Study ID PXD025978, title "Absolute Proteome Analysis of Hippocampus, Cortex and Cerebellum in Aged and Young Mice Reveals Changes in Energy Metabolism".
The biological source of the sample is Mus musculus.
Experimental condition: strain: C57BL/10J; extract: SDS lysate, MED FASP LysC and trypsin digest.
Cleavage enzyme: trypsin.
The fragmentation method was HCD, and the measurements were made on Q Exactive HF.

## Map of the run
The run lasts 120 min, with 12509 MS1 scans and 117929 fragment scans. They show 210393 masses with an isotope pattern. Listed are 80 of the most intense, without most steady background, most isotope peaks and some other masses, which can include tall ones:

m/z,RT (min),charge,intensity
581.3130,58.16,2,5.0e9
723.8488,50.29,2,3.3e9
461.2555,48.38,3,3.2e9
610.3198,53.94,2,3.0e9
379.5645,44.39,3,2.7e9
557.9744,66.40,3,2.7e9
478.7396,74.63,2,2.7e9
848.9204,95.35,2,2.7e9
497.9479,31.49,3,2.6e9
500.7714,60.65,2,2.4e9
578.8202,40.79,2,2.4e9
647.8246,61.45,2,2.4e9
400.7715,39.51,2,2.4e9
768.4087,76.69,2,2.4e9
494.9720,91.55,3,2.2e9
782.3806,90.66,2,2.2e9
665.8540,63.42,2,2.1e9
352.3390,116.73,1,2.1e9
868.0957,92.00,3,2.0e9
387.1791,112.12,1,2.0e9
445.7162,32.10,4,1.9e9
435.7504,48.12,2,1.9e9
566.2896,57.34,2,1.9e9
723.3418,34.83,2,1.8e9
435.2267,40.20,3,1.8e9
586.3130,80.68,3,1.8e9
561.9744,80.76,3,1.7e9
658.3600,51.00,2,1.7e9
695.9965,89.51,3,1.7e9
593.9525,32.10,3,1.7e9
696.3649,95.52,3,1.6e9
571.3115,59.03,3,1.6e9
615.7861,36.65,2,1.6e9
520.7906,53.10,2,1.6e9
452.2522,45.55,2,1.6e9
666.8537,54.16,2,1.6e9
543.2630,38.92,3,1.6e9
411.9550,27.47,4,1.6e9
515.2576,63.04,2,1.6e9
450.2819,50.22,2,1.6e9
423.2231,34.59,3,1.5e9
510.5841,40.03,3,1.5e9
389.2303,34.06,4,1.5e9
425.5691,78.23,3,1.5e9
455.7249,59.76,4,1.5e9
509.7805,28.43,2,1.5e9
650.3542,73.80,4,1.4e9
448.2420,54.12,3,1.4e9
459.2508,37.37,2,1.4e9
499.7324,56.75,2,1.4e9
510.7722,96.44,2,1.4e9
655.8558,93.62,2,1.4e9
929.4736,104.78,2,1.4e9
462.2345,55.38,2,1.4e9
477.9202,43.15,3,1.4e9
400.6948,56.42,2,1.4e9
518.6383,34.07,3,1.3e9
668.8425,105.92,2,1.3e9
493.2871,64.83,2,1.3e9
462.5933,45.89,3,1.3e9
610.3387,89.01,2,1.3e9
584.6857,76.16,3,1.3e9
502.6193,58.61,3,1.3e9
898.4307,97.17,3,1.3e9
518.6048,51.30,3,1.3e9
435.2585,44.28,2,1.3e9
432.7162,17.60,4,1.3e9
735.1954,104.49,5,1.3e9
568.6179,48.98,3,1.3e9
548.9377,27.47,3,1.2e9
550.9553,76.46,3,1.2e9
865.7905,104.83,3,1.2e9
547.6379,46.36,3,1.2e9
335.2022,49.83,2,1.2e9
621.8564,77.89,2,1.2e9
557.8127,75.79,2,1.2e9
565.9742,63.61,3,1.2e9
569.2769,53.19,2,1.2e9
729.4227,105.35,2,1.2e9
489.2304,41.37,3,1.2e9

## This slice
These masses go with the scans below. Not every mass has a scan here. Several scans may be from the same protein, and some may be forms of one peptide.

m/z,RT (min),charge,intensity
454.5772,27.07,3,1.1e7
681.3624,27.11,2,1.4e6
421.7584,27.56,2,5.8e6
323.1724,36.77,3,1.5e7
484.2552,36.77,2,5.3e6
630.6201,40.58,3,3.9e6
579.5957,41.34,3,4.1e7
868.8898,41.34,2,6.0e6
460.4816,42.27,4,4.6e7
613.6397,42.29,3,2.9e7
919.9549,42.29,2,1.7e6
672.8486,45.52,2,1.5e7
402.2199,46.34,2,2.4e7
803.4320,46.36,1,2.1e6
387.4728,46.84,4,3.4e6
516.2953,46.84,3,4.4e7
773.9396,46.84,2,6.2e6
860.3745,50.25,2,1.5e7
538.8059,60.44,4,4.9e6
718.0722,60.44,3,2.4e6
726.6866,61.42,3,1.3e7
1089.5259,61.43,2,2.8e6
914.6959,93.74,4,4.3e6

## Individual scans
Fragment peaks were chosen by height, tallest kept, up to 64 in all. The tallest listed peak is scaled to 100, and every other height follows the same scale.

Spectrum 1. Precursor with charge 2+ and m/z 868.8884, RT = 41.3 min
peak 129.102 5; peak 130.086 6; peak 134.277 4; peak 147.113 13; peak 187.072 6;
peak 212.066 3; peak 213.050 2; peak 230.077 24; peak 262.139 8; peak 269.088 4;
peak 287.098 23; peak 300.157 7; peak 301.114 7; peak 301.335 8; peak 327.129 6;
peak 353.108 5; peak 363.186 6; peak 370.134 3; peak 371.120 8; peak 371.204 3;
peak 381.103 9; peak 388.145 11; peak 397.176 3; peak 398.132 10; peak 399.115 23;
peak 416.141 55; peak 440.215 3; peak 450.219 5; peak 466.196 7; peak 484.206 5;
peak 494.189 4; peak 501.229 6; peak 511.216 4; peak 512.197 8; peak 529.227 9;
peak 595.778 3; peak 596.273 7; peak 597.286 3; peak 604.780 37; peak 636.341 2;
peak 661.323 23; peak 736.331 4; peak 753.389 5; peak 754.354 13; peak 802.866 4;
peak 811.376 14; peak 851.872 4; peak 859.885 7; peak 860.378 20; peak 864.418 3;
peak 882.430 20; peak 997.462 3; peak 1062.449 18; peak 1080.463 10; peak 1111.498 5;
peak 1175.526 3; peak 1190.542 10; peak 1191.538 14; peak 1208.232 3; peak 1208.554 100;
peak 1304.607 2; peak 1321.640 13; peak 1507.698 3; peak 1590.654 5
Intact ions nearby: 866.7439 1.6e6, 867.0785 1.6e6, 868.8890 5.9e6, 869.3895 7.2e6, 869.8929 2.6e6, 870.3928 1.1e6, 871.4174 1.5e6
Interpreted peaks: 147.113: y1; 262.139: y2; 363.186: y3; 450.219: y4; 597.286: y5; 753.389: y6; 882.430: y7; 997.462: y8; 1111.498: y9; 1208.554: y10; 604.780: y10++; 1321.640: y11; 661.323: y11++; 1507.698: y13; 754.354: y13++; 811.376: y14++; 230.077: b2; 287.098: b3; 416.141: b4; 529.227: b5; 1590.654: b14; 129.102: y1-H2O; 130.086: y1-NH3; 864.418: y7-H2O; 1190.542: y10-H2O; 595.778: y10-H2O++; 596.273: y10-NH3++; 1304.607: y11-NH3; 802.866: y14-NH3++; 212.066: b2-H2O; 213.050: b2-NH3; 269.088: b3-H2O; 398.132: b4-H2O; 399.115: b4-NH3; 511.216: b5-H2O; 512.197: b5-NH3; 388.145: a4; 501.229: a5; 859.885: prec-H2O++; 860.378: prec-NH3++; 187.072: int. GE; 300.157: int. GEL; 301.114: int. NGE; 327.129: int. PND; 440.215: int. LPND
Possible peptides:
  DNGELPNDERFSTDK, probability 0.99

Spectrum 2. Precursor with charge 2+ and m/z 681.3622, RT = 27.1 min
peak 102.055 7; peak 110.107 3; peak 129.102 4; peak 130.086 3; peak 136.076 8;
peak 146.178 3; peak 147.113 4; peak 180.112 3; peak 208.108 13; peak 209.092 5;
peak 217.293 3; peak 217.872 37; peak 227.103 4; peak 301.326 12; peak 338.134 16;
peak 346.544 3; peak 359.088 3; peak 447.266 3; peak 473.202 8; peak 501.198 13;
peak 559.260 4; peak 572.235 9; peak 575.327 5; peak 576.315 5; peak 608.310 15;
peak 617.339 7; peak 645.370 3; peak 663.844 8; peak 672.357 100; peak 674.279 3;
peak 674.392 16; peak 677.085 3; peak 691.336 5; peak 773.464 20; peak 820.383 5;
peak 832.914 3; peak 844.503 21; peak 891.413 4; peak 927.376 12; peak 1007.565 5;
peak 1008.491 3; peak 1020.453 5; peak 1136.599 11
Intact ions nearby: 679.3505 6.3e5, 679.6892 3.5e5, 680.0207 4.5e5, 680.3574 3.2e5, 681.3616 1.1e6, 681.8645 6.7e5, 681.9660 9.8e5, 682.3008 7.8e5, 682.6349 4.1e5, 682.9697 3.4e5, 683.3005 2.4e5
Interpreted peaks: 147.113: y1; 447.266: y4; 575.327: y5; 674.392: y6; 773.464: y7; 844.503: y8; 1007.565: y9; 1136.599: y10; 617.339: y11++; 608.310: b11++; 129.102: y1-H2O; 130.086: y1-NH3; 208.108: b2-H2O; 209.092: b2-NH3; 338.134: b3-NH3; 501.198: b4-NH3; 572.235: b5-NH3; 672.357: prec-H2O++; 227.103: int. PE; 102.055: imm. E; 136.076: imm. Y
Possible peptides:
  QPEYAVVQRGSK, probability 0.99
Looks chimeric with: YCRFNQDPEAEDEGRSK/3 at m/z 681.97, with 691.336: y6; 820.383: y7; 891.413: y8; 927.376: b7; 1020.453: y9

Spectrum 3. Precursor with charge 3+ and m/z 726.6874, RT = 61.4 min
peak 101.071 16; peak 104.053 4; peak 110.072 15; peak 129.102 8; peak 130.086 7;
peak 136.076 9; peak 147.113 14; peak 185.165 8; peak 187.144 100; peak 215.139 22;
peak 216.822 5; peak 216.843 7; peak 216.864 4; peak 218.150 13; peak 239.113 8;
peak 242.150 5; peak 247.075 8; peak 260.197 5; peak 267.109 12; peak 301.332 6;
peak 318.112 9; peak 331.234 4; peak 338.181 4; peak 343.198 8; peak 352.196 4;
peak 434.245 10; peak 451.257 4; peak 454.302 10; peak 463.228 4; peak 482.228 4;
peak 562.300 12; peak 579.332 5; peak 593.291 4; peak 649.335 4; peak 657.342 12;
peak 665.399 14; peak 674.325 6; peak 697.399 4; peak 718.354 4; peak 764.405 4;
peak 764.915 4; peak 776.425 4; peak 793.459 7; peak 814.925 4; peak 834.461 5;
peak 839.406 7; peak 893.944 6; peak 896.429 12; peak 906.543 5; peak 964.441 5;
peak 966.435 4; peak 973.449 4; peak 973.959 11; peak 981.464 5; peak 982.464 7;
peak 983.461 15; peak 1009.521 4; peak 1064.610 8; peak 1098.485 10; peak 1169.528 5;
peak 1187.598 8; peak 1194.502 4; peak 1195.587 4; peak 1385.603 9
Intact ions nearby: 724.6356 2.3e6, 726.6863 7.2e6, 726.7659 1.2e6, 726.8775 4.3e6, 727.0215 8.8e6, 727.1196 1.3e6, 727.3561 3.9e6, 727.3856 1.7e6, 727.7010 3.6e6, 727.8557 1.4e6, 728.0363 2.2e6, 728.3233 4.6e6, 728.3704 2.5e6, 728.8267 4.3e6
Interpreted peaks: 147.113: y1; 218.150: y2; 331.234: y3; 434.245: y4; 562.300: y5; 839.406: y7; 896.429: y8; 983.461: y9; 1098.485: y10; 1169.528: y11; 1385.603: y13; 982.464: y18++; 215.139: b2; 343.198: b3; 793.459: b7; 1009.521: b9; 1195.587: b11; 129.102: y1-H2O; 130.086: y1-NH3; 966.435: y9-NH3; 973.449: y18-H2O++; 973.959: y18-NH3++; 776.425: b7-NH3; 718.354: b14-H2O++; 187.144: a2; 239.113: int. TH; 242.150: int. LQ; 338.181: int. THV; 352.196: int. ITH; 101.071: imm. Q; 110.072: imm. H; 136.076: imm. Y
Possible peptides:
  TLQITHVSEADSGNYQCIAK, probability 0.99
Looks chimeric with: MDAAGTLQPNPPLK/2 at m/z 726.88, with 247.075: b2; 260.197: y2; 318.112: b3; 454.302: y4; 665.399: y6; 906.543: y8; 1064.610: y10

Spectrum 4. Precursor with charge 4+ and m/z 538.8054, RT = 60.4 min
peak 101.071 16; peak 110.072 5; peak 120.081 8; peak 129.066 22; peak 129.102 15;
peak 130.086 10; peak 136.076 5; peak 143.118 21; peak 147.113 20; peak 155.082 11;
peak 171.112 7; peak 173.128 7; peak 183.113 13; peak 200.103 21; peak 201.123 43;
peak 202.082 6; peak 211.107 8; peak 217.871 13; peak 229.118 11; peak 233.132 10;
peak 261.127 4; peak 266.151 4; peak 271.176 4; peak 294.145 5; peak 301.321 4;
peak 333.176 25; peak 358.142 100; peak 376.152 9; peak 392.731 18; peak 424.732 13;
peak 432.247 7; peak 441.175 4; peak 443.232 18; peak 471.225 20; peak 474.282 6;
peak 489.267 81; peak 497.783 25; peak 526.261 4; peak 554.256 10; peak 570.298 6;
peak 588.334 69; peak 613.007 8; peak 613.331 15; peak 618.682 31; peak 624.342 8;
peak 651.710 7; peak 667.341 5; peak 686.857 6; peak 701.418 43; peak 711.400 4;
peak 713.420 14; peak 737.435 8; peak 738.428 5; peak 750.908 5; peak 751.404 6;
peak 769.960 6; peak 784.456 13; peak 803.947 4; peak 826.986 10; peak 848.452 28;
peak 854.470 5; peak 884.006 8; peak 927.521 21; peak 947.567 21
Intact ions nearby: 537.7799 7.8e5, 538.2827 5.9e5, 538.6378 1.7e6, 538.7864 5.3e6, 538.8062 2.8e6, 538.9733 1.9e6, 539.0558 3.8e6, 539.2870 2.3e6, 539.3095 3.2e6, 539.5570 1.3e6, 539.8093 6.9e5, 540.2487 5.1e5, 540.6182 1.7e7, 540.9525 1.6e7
Interpreted peaks: 147.113: y1; 713.420: y12++; 769.960: y13++; 826.986: y14++; 884.006: y15++; 927.521: y16++; 618.682: y16+++; 651.710: y17+++; 129.066: b2; 200.103: b3; 711.400: b14++; 129.102: y1-H2O; 130.086: y1-NH3; 624.342: b13-H2O++; 101.071: a2
Possible peptides:
  GAAVSNNIVVRPSRSPLWTK, probability 0.90

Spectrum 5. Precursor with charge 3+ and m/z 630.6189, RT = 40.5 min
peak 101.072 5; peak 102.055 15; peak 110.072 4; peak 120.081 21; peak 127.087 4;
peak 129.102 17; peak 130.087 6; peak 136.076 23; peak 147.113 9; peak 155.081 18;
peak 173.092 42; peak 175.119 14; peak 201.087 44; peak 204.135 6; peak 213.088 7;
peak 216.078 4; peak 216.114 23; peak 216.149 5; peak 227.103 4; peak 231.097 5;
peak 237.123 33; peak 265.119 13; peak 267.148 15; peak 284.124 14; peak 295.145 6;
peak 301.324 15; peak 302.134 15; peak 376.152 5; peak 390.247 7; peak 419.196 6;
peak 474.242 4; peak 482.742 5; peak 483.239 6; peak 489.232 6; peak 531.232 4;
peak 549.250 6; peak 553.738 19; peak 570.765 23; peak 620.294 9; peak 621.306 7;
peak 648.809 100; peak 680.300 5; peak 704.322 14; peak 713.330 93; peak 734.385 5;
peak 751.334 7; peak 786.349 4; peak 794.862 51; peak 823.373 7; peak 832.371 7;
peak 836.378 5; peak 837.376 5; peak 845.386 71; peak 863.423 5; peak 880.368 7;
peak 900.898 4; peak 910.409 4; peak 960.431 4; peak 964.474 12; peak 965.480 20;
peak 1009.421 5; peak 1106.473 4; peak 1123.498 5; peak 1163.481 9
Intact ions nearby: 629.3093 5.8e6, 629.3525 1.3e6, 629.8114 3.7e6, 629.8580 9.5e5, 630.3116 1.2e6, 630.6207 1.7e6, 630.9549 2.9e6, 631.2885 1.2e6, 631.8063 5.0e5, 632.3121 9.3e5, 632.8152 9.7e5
Interpreted peaks: 175.119: y1; 489.232: y8++; 570.765: y9++; 620.294: y10++; 648.809: y11++; 713.330: y12++; 794.862: y13++; 845.386: y14++; 201.087: b2; 302.134: b3; 832.371: y7-NH3; 960.431: y8-NH3; 1123.498: y9-NH3; 704.322: y12-H2O++; 786.349: y13-NH3++; 836.378: y14-H2O++; 900.898: y15-H2O++; 284.124: b3-H2O; 173.092: a2; 213.088: int. ET-H2O; 231.097: int. ET; 237.123: int. TY-CO; 265.119: int. TY; 101.072: imm. Q; 102.055: imm. E; 136.076: imm. Y
Possible peptides:
  AETYEGVYQCTARNER, probability 0.99

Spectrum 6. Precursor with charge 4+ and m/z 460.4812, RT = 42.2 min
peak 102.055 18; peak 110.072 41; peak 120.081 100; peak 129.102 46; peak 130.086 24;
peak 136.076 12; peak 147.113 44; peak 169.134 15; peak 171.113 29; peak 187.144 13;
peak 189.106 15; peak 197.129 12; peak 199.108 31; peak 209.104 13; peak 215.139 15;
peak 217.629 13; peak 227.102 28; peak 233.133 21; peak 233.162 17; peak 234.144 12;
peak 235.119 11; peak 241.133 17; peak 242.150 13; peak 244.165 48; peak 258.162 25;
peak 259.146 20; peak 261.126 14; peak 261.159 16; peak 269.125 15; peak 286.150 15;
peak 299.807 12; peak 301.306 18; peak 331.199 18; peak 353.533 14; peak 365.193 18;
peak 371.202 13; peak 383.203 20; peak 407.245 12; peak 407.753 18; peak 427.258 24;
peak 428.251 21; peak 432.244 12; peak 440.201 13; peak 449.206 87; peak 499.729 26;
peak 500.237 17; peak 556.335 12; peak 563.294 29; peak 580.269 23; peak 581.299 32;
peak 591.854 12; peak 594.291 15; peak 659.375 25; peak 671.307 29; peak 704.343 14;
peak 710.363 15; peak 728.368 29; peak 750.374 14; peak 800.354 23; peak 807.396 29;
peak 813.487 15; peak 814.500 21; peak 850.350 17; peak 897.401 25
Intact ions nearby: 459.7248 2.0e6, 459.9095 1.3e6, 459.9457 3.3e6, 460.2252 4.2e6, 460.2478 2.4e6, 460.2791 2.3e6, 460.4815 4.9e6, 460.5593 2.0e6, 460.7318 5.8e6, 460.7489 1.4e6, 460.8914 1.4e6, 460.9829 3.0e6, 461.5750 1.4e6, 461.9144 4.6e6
Interpreted peaks: 147.113: y1; 371.202: y3; 500.237: y4; 671.307: y6; 800.354: y7; 897.401: y8; 449.206: y8++; 299.807: y8+++; 499.729: y9++; 286.150: b2; 383.203: b3; 581.299: b5; 728.368: b6; 129.102: y1-H2O; 130.086: y1-NH3; 440.201: y8-H2O++; 269.125: b2-NH3; 365.193: b3-H2O; 563.294: b5-H2O; 710.363: b6-H2O; 102.055: a1; 171.113: int. PT-CO; 187.144: int. LT-CO; 197.129: int. LT-H2O; 199.108: int. PT; 215.139: int. LT; 227.102: int. PE; 233.162: int. FL-CO; 261.159: int. FL; 110.072: imm. H; 120.081: imm. F
Possible peptides:
  ERPPTFLTPEGNESHK, probability 0.99

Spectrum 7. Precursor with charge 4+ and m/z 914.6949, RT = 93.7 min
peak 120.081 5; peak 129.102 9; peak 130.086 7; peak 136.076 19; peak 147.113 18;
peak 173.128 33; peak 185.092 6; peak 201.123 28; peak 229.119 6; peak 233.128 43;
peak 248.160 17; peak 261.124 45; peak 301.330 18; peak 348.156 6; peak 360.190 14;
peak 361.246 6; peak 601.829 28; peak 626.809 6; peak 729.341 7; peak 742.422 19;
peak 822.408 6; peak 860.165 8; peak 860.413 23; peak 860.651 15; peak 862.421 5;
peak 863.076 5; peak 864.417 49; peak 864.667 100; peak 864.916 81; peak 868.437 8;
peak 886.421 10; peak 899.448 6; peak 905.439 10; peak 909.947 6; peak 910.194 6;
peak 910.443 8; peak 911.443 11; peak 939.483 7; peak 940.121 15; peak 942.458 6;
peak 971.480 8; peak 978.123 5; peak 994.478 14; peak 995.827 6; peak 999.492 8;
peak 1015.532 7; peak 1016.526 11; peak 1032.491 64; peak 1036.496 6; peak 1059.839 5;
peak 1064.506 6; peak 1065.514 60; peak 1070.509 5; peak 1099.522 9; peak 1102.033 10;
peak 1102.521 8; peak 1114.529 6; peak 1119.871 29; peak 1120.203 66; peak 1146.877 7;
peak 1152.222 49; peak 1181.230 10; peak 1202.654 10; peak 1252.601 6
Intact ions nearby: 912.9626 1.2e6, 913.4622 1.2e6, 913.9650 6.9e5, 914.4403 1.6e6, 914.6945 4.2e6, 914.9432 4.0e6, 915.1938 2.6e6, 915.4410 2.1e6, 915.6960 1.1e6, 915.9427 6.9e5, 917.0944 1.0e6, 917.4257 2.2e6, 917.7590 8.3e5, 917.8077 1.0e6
Interpreted peaks: 147.113: y1; 248.160: y2; 361.246: y3; 868.437: y7; 939.483: y8; 1252.601: y11; 626.809: y11++; 942.458: y17++; 999.492: y18++; 1099.522: y20++; 940.121: y25+++; 994.478: y26+++; 1032.491: y27+++; 1065.514: y28+++; 1119.871: y29+++; 1152.222: y30+++; 864.417: y30++++; 1181.230: y31+++; 201.123: b2; 886.421: b15++; 863.076: b23+++; 129.102: y1-H2O; 130.086: y1-NH3; 173.128: a2; 909.947: prec-H2O++++; 910.194: prec-NH3++++; 348.156: int. SPY; 360.190: int. PYV; 120.081: imm. F; 136.076: imm. Y; 864.667: y30++++ iso1; 864.916: y30++++ iso2; 910.443: prec-NH3++++ iso1; 1120.203: y29+++ iso1
Possible peptides:
  LSPYVNYSFRVMAENSIGRSMPSEASEQYLTK as its M+1 isotope, probability 0.95

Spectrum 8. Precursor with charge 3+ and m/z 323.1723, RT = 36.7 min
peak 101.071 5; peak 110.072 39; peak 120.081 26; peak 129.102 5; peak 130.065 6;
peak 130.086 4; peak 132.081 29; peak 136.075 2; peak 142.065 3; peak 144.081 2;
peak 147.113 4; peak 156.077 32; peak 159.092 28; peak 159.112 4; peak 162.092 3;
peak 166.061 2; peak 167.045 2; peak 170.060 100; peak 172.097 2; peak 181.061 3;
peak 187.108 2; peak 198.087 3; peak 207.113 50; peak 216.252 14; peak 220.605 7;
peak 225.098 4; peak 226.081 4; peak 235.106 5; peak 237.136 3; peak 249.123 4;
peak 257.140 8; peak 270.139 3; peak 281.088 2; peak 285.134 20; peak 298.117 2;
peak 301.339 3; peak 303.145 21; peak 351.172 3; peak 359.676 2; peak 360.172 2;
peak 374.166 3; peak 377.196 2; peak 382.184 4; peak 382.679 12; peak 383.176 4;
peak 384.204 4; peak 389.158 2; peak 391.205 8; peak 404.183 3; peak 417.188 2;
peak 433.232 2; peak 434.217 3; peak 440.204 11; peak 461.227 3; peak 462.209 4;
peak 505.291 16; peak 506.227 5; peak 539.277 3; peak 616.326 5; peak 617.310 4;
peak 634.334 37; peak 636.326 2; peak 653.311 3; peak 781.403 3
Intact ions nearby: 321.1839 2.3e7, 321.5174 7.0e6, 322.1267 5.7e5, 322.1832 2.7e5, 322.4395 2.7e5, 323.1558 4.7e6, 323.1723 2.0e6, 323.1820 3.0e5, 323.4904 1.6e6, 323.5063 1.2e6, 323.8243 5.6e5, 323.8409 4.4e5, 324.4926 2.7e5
Interpreted peaks: 147.113: y1; 505.291: y4; 634.334: y5; 781.403: y6; 391.205: y6++; 187.108: b2; 129.102: y1-H2O; 130.086: y1-NH3; 616.326: y5-H2O; 617.310: y5-NH3; 159.112: a2; 120.081: imm. F
Possible peptides:
  VSFECRVK, probability 0.99

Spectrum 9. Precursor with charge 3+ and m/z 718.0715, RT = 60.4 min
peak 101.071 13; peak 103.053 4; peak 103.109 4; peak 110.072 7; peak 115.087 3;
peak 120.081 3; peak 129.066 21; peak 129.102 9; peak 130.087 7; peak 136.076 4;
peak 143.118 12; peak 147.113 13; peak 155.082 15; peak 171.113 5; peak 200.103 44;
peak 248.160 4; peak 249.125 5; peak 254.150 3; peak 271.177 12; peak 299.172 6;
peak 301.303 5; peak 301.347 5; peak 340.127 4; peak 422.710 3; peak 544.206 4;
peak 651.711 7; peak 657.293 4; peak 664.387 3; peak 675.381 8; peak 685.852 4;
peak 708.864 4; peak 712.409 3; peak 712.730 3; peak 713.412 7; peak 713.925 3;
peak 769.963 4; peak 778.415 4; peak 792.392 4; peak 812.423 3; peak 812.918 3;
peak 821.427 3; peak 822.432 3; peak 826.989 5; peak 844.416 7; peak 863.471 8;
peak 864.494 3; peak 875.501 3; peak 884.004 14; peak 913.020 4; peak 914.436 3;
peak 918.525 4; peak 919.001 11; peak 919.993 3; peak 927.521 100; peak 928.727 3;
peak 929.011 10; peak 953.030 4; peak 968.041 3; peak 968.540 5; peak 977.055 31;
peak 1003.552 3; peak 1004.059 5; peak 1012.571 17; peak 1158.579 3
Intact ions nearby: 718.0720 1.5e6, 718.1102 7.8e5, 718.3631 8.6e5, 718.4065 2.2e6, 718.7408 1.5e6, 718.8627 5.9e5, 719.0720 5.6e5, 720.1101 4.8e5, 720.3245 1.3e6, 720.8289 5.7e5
Same neutral mass as scan 4, at another charge and at about the same time. The peaks in common include that scan's b2, b3, y1, y13++, y14++, y15++ and y16++.
Interpreted peaks: 147.113: y1; 248.160: y2; 769.963: y13++; 826.989: y14++; 884.004: y15++; 927.521: y16++; 977.055: y17++; 1012.571: y18++; 675.381: y18+++; 129.066: b2; 200.103: b3; 299.172: b4; 953.030: b18++; 1003.552: b19++; 129.102: y1-H2O; 130.087: y1-NH3; 919.001: y16-NH3++; 968.041: y17-H2O++; 968.540: y17-NH3++; 1004.059: y18-NH3++; 101.071: a2; 271.177: a4; 143.118: int. AV-CO; 171.113: int. AV
Possible peptides:
  GAAVSNNIVVRPSRSPLWTK, probability 0.90

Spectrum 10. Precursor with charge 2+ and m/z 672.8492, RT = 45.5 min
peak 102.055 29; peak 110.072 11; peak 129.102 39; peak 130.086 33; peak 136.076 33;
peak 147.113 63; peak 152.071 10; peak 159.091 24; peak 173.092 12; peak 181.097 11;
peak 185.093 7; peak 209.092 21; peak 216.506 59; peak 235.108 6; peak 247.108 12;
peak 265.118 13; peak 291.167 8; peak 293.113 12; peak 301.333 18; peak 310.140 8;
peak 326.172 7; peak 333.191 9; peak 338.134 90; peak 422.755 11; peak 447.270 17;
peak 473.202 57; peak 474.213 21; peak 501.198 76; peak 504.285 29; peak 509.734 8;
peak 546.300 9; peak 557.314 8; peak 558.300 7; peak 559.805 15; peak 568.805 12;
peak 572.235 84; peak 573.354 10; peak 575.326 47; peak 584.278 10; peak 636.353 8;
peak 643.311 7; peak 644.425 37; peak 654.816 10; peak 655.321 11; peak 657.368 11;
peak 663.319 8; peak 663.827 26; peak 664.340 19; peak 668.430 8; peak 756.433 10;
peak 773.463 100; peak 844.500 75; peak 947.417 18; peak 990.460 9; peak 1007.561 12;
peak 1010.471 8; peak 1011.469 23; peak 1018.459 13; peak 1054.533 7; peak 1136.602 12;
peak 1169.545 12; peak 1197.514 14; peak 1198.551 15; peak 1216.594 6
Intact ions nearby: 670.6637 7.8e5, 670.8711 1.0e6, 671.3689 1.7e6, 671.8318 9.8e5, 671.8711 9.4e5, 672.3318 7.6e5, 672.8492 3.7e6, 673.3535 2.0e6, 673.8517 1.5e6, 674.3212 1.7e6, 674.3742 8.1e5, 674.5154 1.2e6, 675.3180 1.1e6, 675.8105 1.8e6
Compared with scan 2, the neutral mass is about 17.03 Da lighter. The peaks in common include that scan's y1, y4, y5, y7, y8, y9 and y10.
Interpreted peaks: 147.113: y1; 291.167: y3; 447.270: y4; 575.326: y5; 773.463: y7; 844.500: y8; 422.755: y8++; 1007.561: y9; 504.285: y9++; 1136.602: y10; 568.805: y10++; 209.092: b2; 338.134: b3; 501.198: b4; 572.235: b5; 1054.533: b9; 129.102: y1-H2O; 130.086: y1-NH3; 557.314: y5-H2O; 558.300: y5-NH3; 657.368: y6-NH3; 756.433: y7-NH3; 559.805: y10-H2O++; 181.097: a2; 310.140: a3; 473.202: a4; 664.340: prec-NH3++; 235.108: int. YA; 265.118: int. EY-CO; 293.113: int. EY; 102.055: imm. E; 136.076: imm. Y
Possible peptides:
  (-17.03)-QPEYAVVQRGSK, probability 0.99

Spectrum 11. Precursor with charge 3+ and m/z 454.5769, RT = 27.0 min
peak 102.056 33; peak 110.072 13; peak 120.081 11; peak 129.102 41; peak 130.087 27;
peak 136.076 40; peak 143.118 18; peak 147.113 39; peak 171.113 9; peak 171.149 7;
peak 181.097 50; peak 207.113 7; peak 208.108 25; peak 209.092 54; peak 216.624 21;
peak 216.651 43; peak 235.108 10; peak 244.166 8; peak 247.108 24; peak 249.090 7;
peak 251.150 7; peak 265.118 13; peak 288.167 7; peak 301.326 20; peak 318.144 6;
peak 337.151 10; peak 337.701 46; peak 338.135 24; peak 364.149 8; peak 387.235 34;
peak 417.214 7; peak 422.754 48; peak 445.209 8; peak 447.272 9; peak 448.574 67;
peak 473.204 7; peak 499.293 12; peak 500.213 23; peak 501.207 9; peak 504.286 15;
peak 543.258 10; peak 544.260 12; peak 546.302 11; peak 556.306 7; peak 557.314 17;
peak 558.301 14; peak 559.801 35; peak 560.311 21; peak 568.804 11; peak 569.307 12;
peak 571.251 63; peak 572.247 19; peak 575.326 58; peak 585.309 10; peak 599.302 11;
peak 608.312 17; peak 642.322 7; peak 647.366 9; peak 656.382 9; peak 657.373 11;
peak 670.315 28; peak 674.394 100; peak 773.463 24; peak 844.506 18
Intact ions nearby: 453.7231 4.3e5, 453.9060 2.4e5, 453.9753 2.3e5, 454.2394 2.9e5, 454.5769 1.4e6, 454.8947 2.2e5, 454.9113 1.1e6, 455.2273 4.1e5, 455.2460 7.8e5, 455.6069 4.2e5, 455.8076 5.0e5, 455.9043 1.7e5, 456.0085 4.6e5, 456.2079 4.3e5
The same neutral mass as scan 2, at another charge and at about the same time. The peaks in common include that scan's b11++, y1, y4, y5, y6, y7 and y8.
Interpreted peaks: 147.113: y1; 447.272: y4; 575.326: y5; 288.167: y5++; 674.394: y6; 337.701: y6++; 773.463: y7; 387.235: y7++; 844.506: y8; 422.754: y8++; 504.286: y9++; 568.804: y10++; 608.312: b11++; 129.102: y1-H2O; 130.087: y1-NH3; 557.314: y5-H2O; 558.301: y5-NH3; 656.382: y6-H2O; 657.373: y6-NH3; 559.801: y10-H2O++; 208.108: b2-H2O; 209.092: b2-NH3; 337.151: b3-H2O; 338.135: b3-NH3; 500.213: b4-H2O; 571.251: b5-H2O; 670.315: b6-H2O; 599.302: b11-H2O++; 448.574: prec-H2O+++; 143.118: int. AV-CO; 171.113: int. AV; 207.113: int. YA-CO; 235.108: int. YA; 364.149: int. EYA; 102.056: imm. E; 136.076: imm. Y; 569.307: y10++ iso1
Possible peptides:
  QPEYAVVQRGSK, probability 0.99

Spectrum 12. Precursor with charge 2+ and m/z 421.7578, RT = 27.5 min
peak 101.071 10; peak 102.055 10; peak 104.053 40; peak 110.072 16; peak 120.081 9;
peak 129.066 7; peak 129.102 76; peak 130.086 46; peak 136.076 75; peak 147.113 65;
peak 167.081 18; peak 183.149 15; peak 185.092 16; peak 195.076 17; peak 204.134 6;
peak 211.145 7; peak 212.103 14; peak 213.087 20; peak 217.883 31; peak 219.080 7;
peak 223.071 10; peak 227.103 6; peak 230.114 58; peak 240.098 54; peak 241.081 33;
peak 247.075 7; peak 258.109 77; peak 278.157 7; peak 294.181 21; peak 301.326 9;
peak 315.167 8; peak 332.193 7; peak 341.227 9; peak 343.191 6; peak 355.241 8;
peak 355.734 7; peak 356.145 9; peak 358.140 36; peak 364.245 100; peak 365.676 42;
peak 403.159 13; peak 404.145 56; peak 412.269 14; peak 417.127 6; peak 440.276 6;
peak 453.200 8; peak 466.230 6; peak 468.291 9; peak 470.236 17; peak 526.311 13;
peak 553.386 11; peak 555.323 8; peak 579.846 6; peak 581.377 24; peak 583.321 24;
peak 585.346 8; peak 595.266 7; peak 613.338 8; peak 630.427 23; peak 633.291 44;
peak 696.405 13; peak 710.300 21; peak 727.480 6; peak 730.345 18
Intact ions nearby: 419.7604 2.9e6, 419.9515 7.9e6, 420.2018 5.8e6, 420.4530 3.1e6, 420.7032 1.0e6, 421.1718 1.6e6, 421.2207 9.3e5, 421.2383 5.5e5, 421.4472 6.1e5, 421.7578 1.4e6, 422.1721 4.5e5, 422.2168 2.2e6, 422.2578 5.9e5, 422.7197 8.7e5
Interpreted peaks: 147.113: y1; 630.427: y5; 727.480: y6; 364.245: y6++; 213.087: b2; 470.236: b4; 583.321: b5; 696.405: b6; 129.102: y1-H2O; 130.086: y1-NH3; 355.241: y6-H2O++; 355.734: y6-NH3++; 195.076: b2-H2O; 185.092: a2; 555.323: a5; 468.291: int. PTRI; 581.377: int. PTRII
Possible peptides:
  DPTRIIK, probability 0.98

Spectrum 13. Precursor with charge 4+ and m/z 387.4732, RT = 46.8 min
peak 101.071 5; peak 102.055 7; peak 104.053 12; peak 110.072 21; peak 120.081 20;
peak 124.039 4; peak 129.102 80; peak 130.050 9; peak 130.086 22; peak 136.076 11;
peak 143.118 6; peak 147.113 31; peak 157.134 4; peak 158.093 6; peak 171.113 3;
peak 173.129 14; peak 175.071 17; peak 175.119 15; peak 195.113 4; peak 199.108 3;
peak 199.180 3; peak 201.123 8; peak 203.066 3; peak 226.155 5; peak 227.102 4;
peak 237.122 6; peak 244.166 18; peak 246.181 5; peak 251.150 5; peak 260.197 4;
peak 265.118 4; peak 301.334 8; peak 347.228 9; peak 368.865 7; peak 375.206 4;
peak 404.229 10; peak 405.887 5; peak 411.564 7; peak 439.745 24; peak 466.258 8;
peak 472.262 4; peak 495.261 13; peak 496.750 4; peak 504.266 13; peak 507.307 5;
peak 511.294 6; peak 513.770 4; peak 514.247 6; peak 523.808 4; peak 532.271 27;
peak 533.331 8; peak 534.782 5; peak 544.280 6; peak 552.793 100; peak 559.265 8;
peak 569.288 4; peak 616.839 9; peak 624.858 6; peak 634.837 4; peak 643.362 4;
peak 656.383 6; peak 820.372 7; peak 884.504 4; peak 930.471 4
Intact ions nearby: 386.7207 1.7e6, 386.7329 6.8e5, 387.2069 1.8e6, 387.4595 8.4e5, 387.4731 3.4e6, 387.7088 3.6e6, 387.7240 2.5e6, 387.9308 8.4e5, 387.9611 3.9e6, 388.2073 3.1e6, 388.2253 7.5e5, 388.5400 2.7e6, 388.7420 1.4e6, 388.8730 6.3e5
Interpreted peaks: 147.113: y1; 246.181: y2; 347.228: y3; 533.331: y5; 511.294: y9++; 624.858: y12++; 129.102: y1-H2O; 130.086: y1-NH3; 158.093: a2; 110.072: imm. H
Possible peptides:
  NALGAVHHTISVTVK, probability 0.99

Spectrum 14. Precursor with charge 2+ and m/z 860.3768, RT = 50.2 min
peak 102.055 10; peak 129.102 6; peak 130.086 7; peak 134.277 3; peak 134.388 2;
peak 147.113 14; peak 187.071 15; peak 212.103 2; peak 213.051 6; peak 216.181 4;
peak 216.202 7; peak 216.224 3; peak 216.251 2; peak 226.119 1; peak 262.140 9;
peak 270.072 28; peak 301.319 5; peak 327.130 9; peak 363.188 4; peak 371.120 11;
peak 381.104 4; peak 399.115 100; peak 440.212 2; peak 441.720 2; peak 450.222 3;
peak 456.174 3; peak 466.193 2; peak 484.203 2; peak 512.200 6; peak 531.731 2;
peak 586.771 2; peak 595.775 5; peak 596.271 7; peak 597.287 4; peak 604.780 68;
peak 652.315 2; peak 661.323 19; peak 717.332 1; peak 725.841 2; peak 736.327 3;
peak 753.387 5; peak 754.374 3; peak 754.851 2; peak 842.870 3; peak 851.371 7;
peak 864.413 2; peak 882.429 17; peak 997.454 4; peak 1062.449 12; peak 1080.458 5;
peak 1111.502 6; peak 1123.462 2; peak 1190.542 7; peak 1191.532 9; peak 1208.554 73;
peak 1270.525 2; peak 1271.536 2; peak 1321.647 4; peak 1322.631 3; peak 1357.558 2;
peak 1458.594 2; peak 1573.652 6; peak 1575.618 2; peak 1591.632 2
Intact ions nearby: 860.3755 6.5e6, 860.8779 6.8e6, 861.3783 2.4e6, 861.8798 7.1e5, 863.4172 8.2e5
Against scan 1, this peptide measures about 17.02 Da lighter. Recurring here: scan 1's y6, y7, y8, y9, y10, y10++, y11 and y11++. Shifted by that mass: scan 1's b2 to 213.051, b3 to 270.072, b4 to 399.115, b5 to 512.200, b14 to 1573.652.
Interpreted peaks: 147.113: y1; 262.140: y2; 363.188: y3; 450.222: y4; 597.287: y5; 753.387: y6; 882.429: y7; 441.720: y7++; 997.454: y8; 1111.502: y9; 1208.554: y10; 604.780: y10++; 1321.647: y11; 661.323: y11++; 725.841: y12++; 213.051: b2; 270.072: b3; 399.115: b4; 512.200: b5; 1123.462: b10; 1270.525: b11; 1357.558: b12; 1458.594: b13; 1573.652: b14; 129.102: y1-H2O; 130.086: y1-NH3; 864.413: y7-H2O; 1190.542: y10-H2O; 1191.532: y10-NH3; 595.775: y10-H2O++; 596.271: y10-NH3++; 652.315: y11-H2O++; 717.332: y12-NH3++; 381.104: b4-H2O; 371.120: a4; 484.203: a5; 851.371: prec-H2O++; 187.071: int. GE; 212.103: int. PN; 327.130: int. PND; 440.212: int. LPND; 456.174: int. PNDE; 102.055: imm. E; 1271.536: b11 iso1
Possible peptides:
  DN(-17.03)GELPNDERFSTDK, probability 0.75

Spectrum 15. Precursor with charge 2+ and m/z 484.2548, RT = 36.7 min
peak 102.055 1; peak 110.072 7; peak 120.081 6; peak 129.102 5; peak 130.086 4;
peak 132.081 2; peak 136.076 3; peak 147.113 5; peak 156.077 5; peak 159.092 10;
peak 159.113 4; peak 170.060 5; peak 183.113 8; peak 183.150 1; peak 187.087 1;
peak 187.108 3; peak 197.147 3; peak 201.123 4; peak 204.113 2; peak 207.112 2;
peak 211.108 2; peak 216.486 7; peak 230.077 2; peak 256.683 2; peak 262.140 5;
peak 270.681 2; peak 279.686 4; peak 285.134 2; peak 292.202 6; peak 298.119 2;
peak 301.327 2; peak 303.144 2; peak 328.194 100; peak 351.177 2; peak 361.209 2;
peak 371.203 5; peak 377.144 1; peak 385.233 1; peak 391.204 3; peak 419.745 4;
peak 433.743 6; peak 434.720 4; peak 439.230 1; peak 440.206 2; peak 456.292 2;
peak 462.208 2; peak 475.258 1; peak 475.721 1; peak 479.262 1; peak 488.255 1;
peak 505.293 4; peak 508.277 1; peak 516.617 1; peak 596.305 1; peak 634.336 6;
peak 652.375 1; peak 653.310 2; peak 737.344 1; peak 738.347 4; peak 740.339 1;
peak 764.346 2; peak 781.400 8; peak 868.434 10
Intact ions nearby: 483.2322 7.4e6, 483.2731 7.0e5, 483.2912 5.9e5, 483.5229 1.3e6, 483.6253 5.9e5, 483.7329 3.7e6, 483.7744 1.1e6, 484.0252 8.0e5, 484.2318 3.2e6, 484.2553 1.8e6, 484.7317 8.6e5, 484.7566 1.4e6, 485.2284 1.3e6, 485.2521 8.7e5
The same neutral mass as scan 8, at another charge and at about the same time. The peaks in common include scan 8's b2, y1, y4, y5, y6 and y6++.
Interpreted peaks: 147.113: y1; 505.293: y4; 634.336: y5; 781.400: y6; 391.204: y6++; 868.434: y7; 434.720: y7++; 187.108: b2; 129.102: y1-H2O; 130.086: y1-NH3; 159.113: a2; 102.055: imm. E; 120.081: imm. F
Possible peptides:
  VSFECRVK, probability 0.99

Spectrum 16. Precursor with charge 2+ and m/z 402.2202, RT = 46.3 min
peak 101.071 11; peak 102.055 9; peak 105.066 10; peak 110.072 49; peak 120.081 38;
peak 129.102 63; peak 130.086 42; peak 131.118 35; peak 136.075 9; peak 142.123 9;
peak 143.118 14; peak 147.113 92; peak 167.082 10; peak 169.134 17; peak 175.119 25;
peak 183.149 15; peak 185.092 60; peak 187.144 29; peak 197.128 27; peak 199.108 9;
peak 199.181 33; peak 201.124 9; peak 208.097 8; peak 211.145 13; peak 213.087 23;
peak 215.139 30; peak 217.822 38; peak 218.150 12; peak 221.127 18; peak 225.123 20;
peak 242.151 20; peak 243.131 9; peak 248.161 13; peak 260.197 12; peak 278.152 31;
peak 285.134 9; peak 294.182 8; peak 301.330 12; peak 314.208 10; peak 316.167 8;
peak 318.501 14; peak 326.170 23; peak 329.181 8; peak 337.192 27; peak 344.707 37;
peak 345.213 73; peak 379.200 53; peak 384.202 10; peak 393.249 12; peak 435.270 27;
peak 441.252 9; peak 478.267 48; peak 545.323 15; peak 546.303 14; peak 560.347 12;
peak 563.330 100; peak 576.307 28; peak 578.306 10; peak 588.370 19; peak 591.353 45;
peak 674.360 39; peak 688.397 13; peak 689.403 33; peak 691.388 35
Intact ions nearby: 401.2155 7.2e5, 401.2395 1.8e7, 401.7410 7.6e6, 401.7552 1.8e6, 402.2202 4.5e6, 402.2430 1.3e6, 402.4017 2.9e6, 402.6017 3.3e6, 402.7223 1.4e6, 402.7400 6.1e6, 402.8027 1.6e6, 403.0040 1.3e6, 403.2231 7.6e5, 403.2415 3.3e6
Interpreted peaks: 147.113: y1; 278.152: y2; 379.200: y3; 478.267: y4; 591.353: y5; 688.397: y6; 344.707: y6++; 213.087: b2; 326.170: b3; 129.102: y1-H2O; 130.086: y1-NH3; 185.092: a2; 314.208: int. LVT
Possible peptides:
  DPLVTMK, probability 0.99

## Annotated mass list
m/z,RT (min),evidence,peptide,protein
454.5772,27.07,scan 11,QPEYAVVQRGSK,Nrcam
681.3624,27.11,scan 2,QPEYAVVQRGSK,Nrcam
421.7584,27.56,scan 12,DPTRIIK,Nrcam
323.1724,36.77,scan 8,VSFECRVK,Nrcam
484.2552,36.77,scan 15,VSFECRVK,Nrcam
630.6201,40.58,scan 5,AETYEGVYQCTARNER,Nrcam
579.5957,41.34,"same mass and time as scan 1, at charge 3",DNGELPNDERFSTDK,Nrcam
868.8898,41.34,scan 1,DNGELPNDERFSTDK,Nrcam
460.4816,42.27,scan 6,ERPPTFLTPEGNESHK,Nrcam
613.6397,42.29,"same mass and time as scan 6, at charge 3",ERPPTFLTPEGNESHK,Nrcam
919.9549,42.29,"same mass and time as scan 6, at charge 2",ERPPTFLTPEGNESHK,Nrcam
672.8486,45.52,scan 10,(-17.03)-QPEYAVVQRGSK,Nrcam
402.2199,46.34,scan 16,DPLVTMK,Nrcam
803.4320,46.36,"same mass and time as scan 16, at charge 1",DPLVTMK,Nrcam
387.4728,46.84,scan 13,NALGAVHHTISVTVK,Nrcam
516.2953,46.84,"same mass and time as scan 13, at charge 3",NALGAVHHTISVTVK,Nrcam
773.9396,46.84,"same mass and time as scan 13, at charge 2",NALGAVHHTISVTVK,Nrcam
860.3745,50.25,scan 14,DN(-17.03)GELPNDERFSTDK (uncertain),"Nrcam, if the peptide is right"
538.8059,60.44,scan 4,GAAVSNNIVVRPSRSPLWTK,Nrcam
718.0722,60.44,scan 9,GAAVSNNIVVRPSRSPLWTK,Nrcam
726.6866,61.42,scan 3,TLQITHVSEADSGNYQCIAK,Nrcam
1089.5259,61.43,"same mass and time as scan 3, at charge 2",TLQITHVSEADSGNYQCIAK,Nrcam
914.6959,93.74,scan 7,LSPYVNYSFRVMAENSIGRSMPSEASEQYLTK as its M+1 isotope,Nrcam

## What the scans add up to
- Scans 1, 2, 3, 4, 5, 6, 7, 8, 9, 10, 11, 12, 13, 15 and 16: 11 peptides of Neuronal cell adhesion molecule (Nrcam, Q810U4). These scans cover residues 86-92, 108-143, 259-274, 318-352, 538-564, 578-592 and 705-736 of its 1256 residues. Scan 14 may belong here too.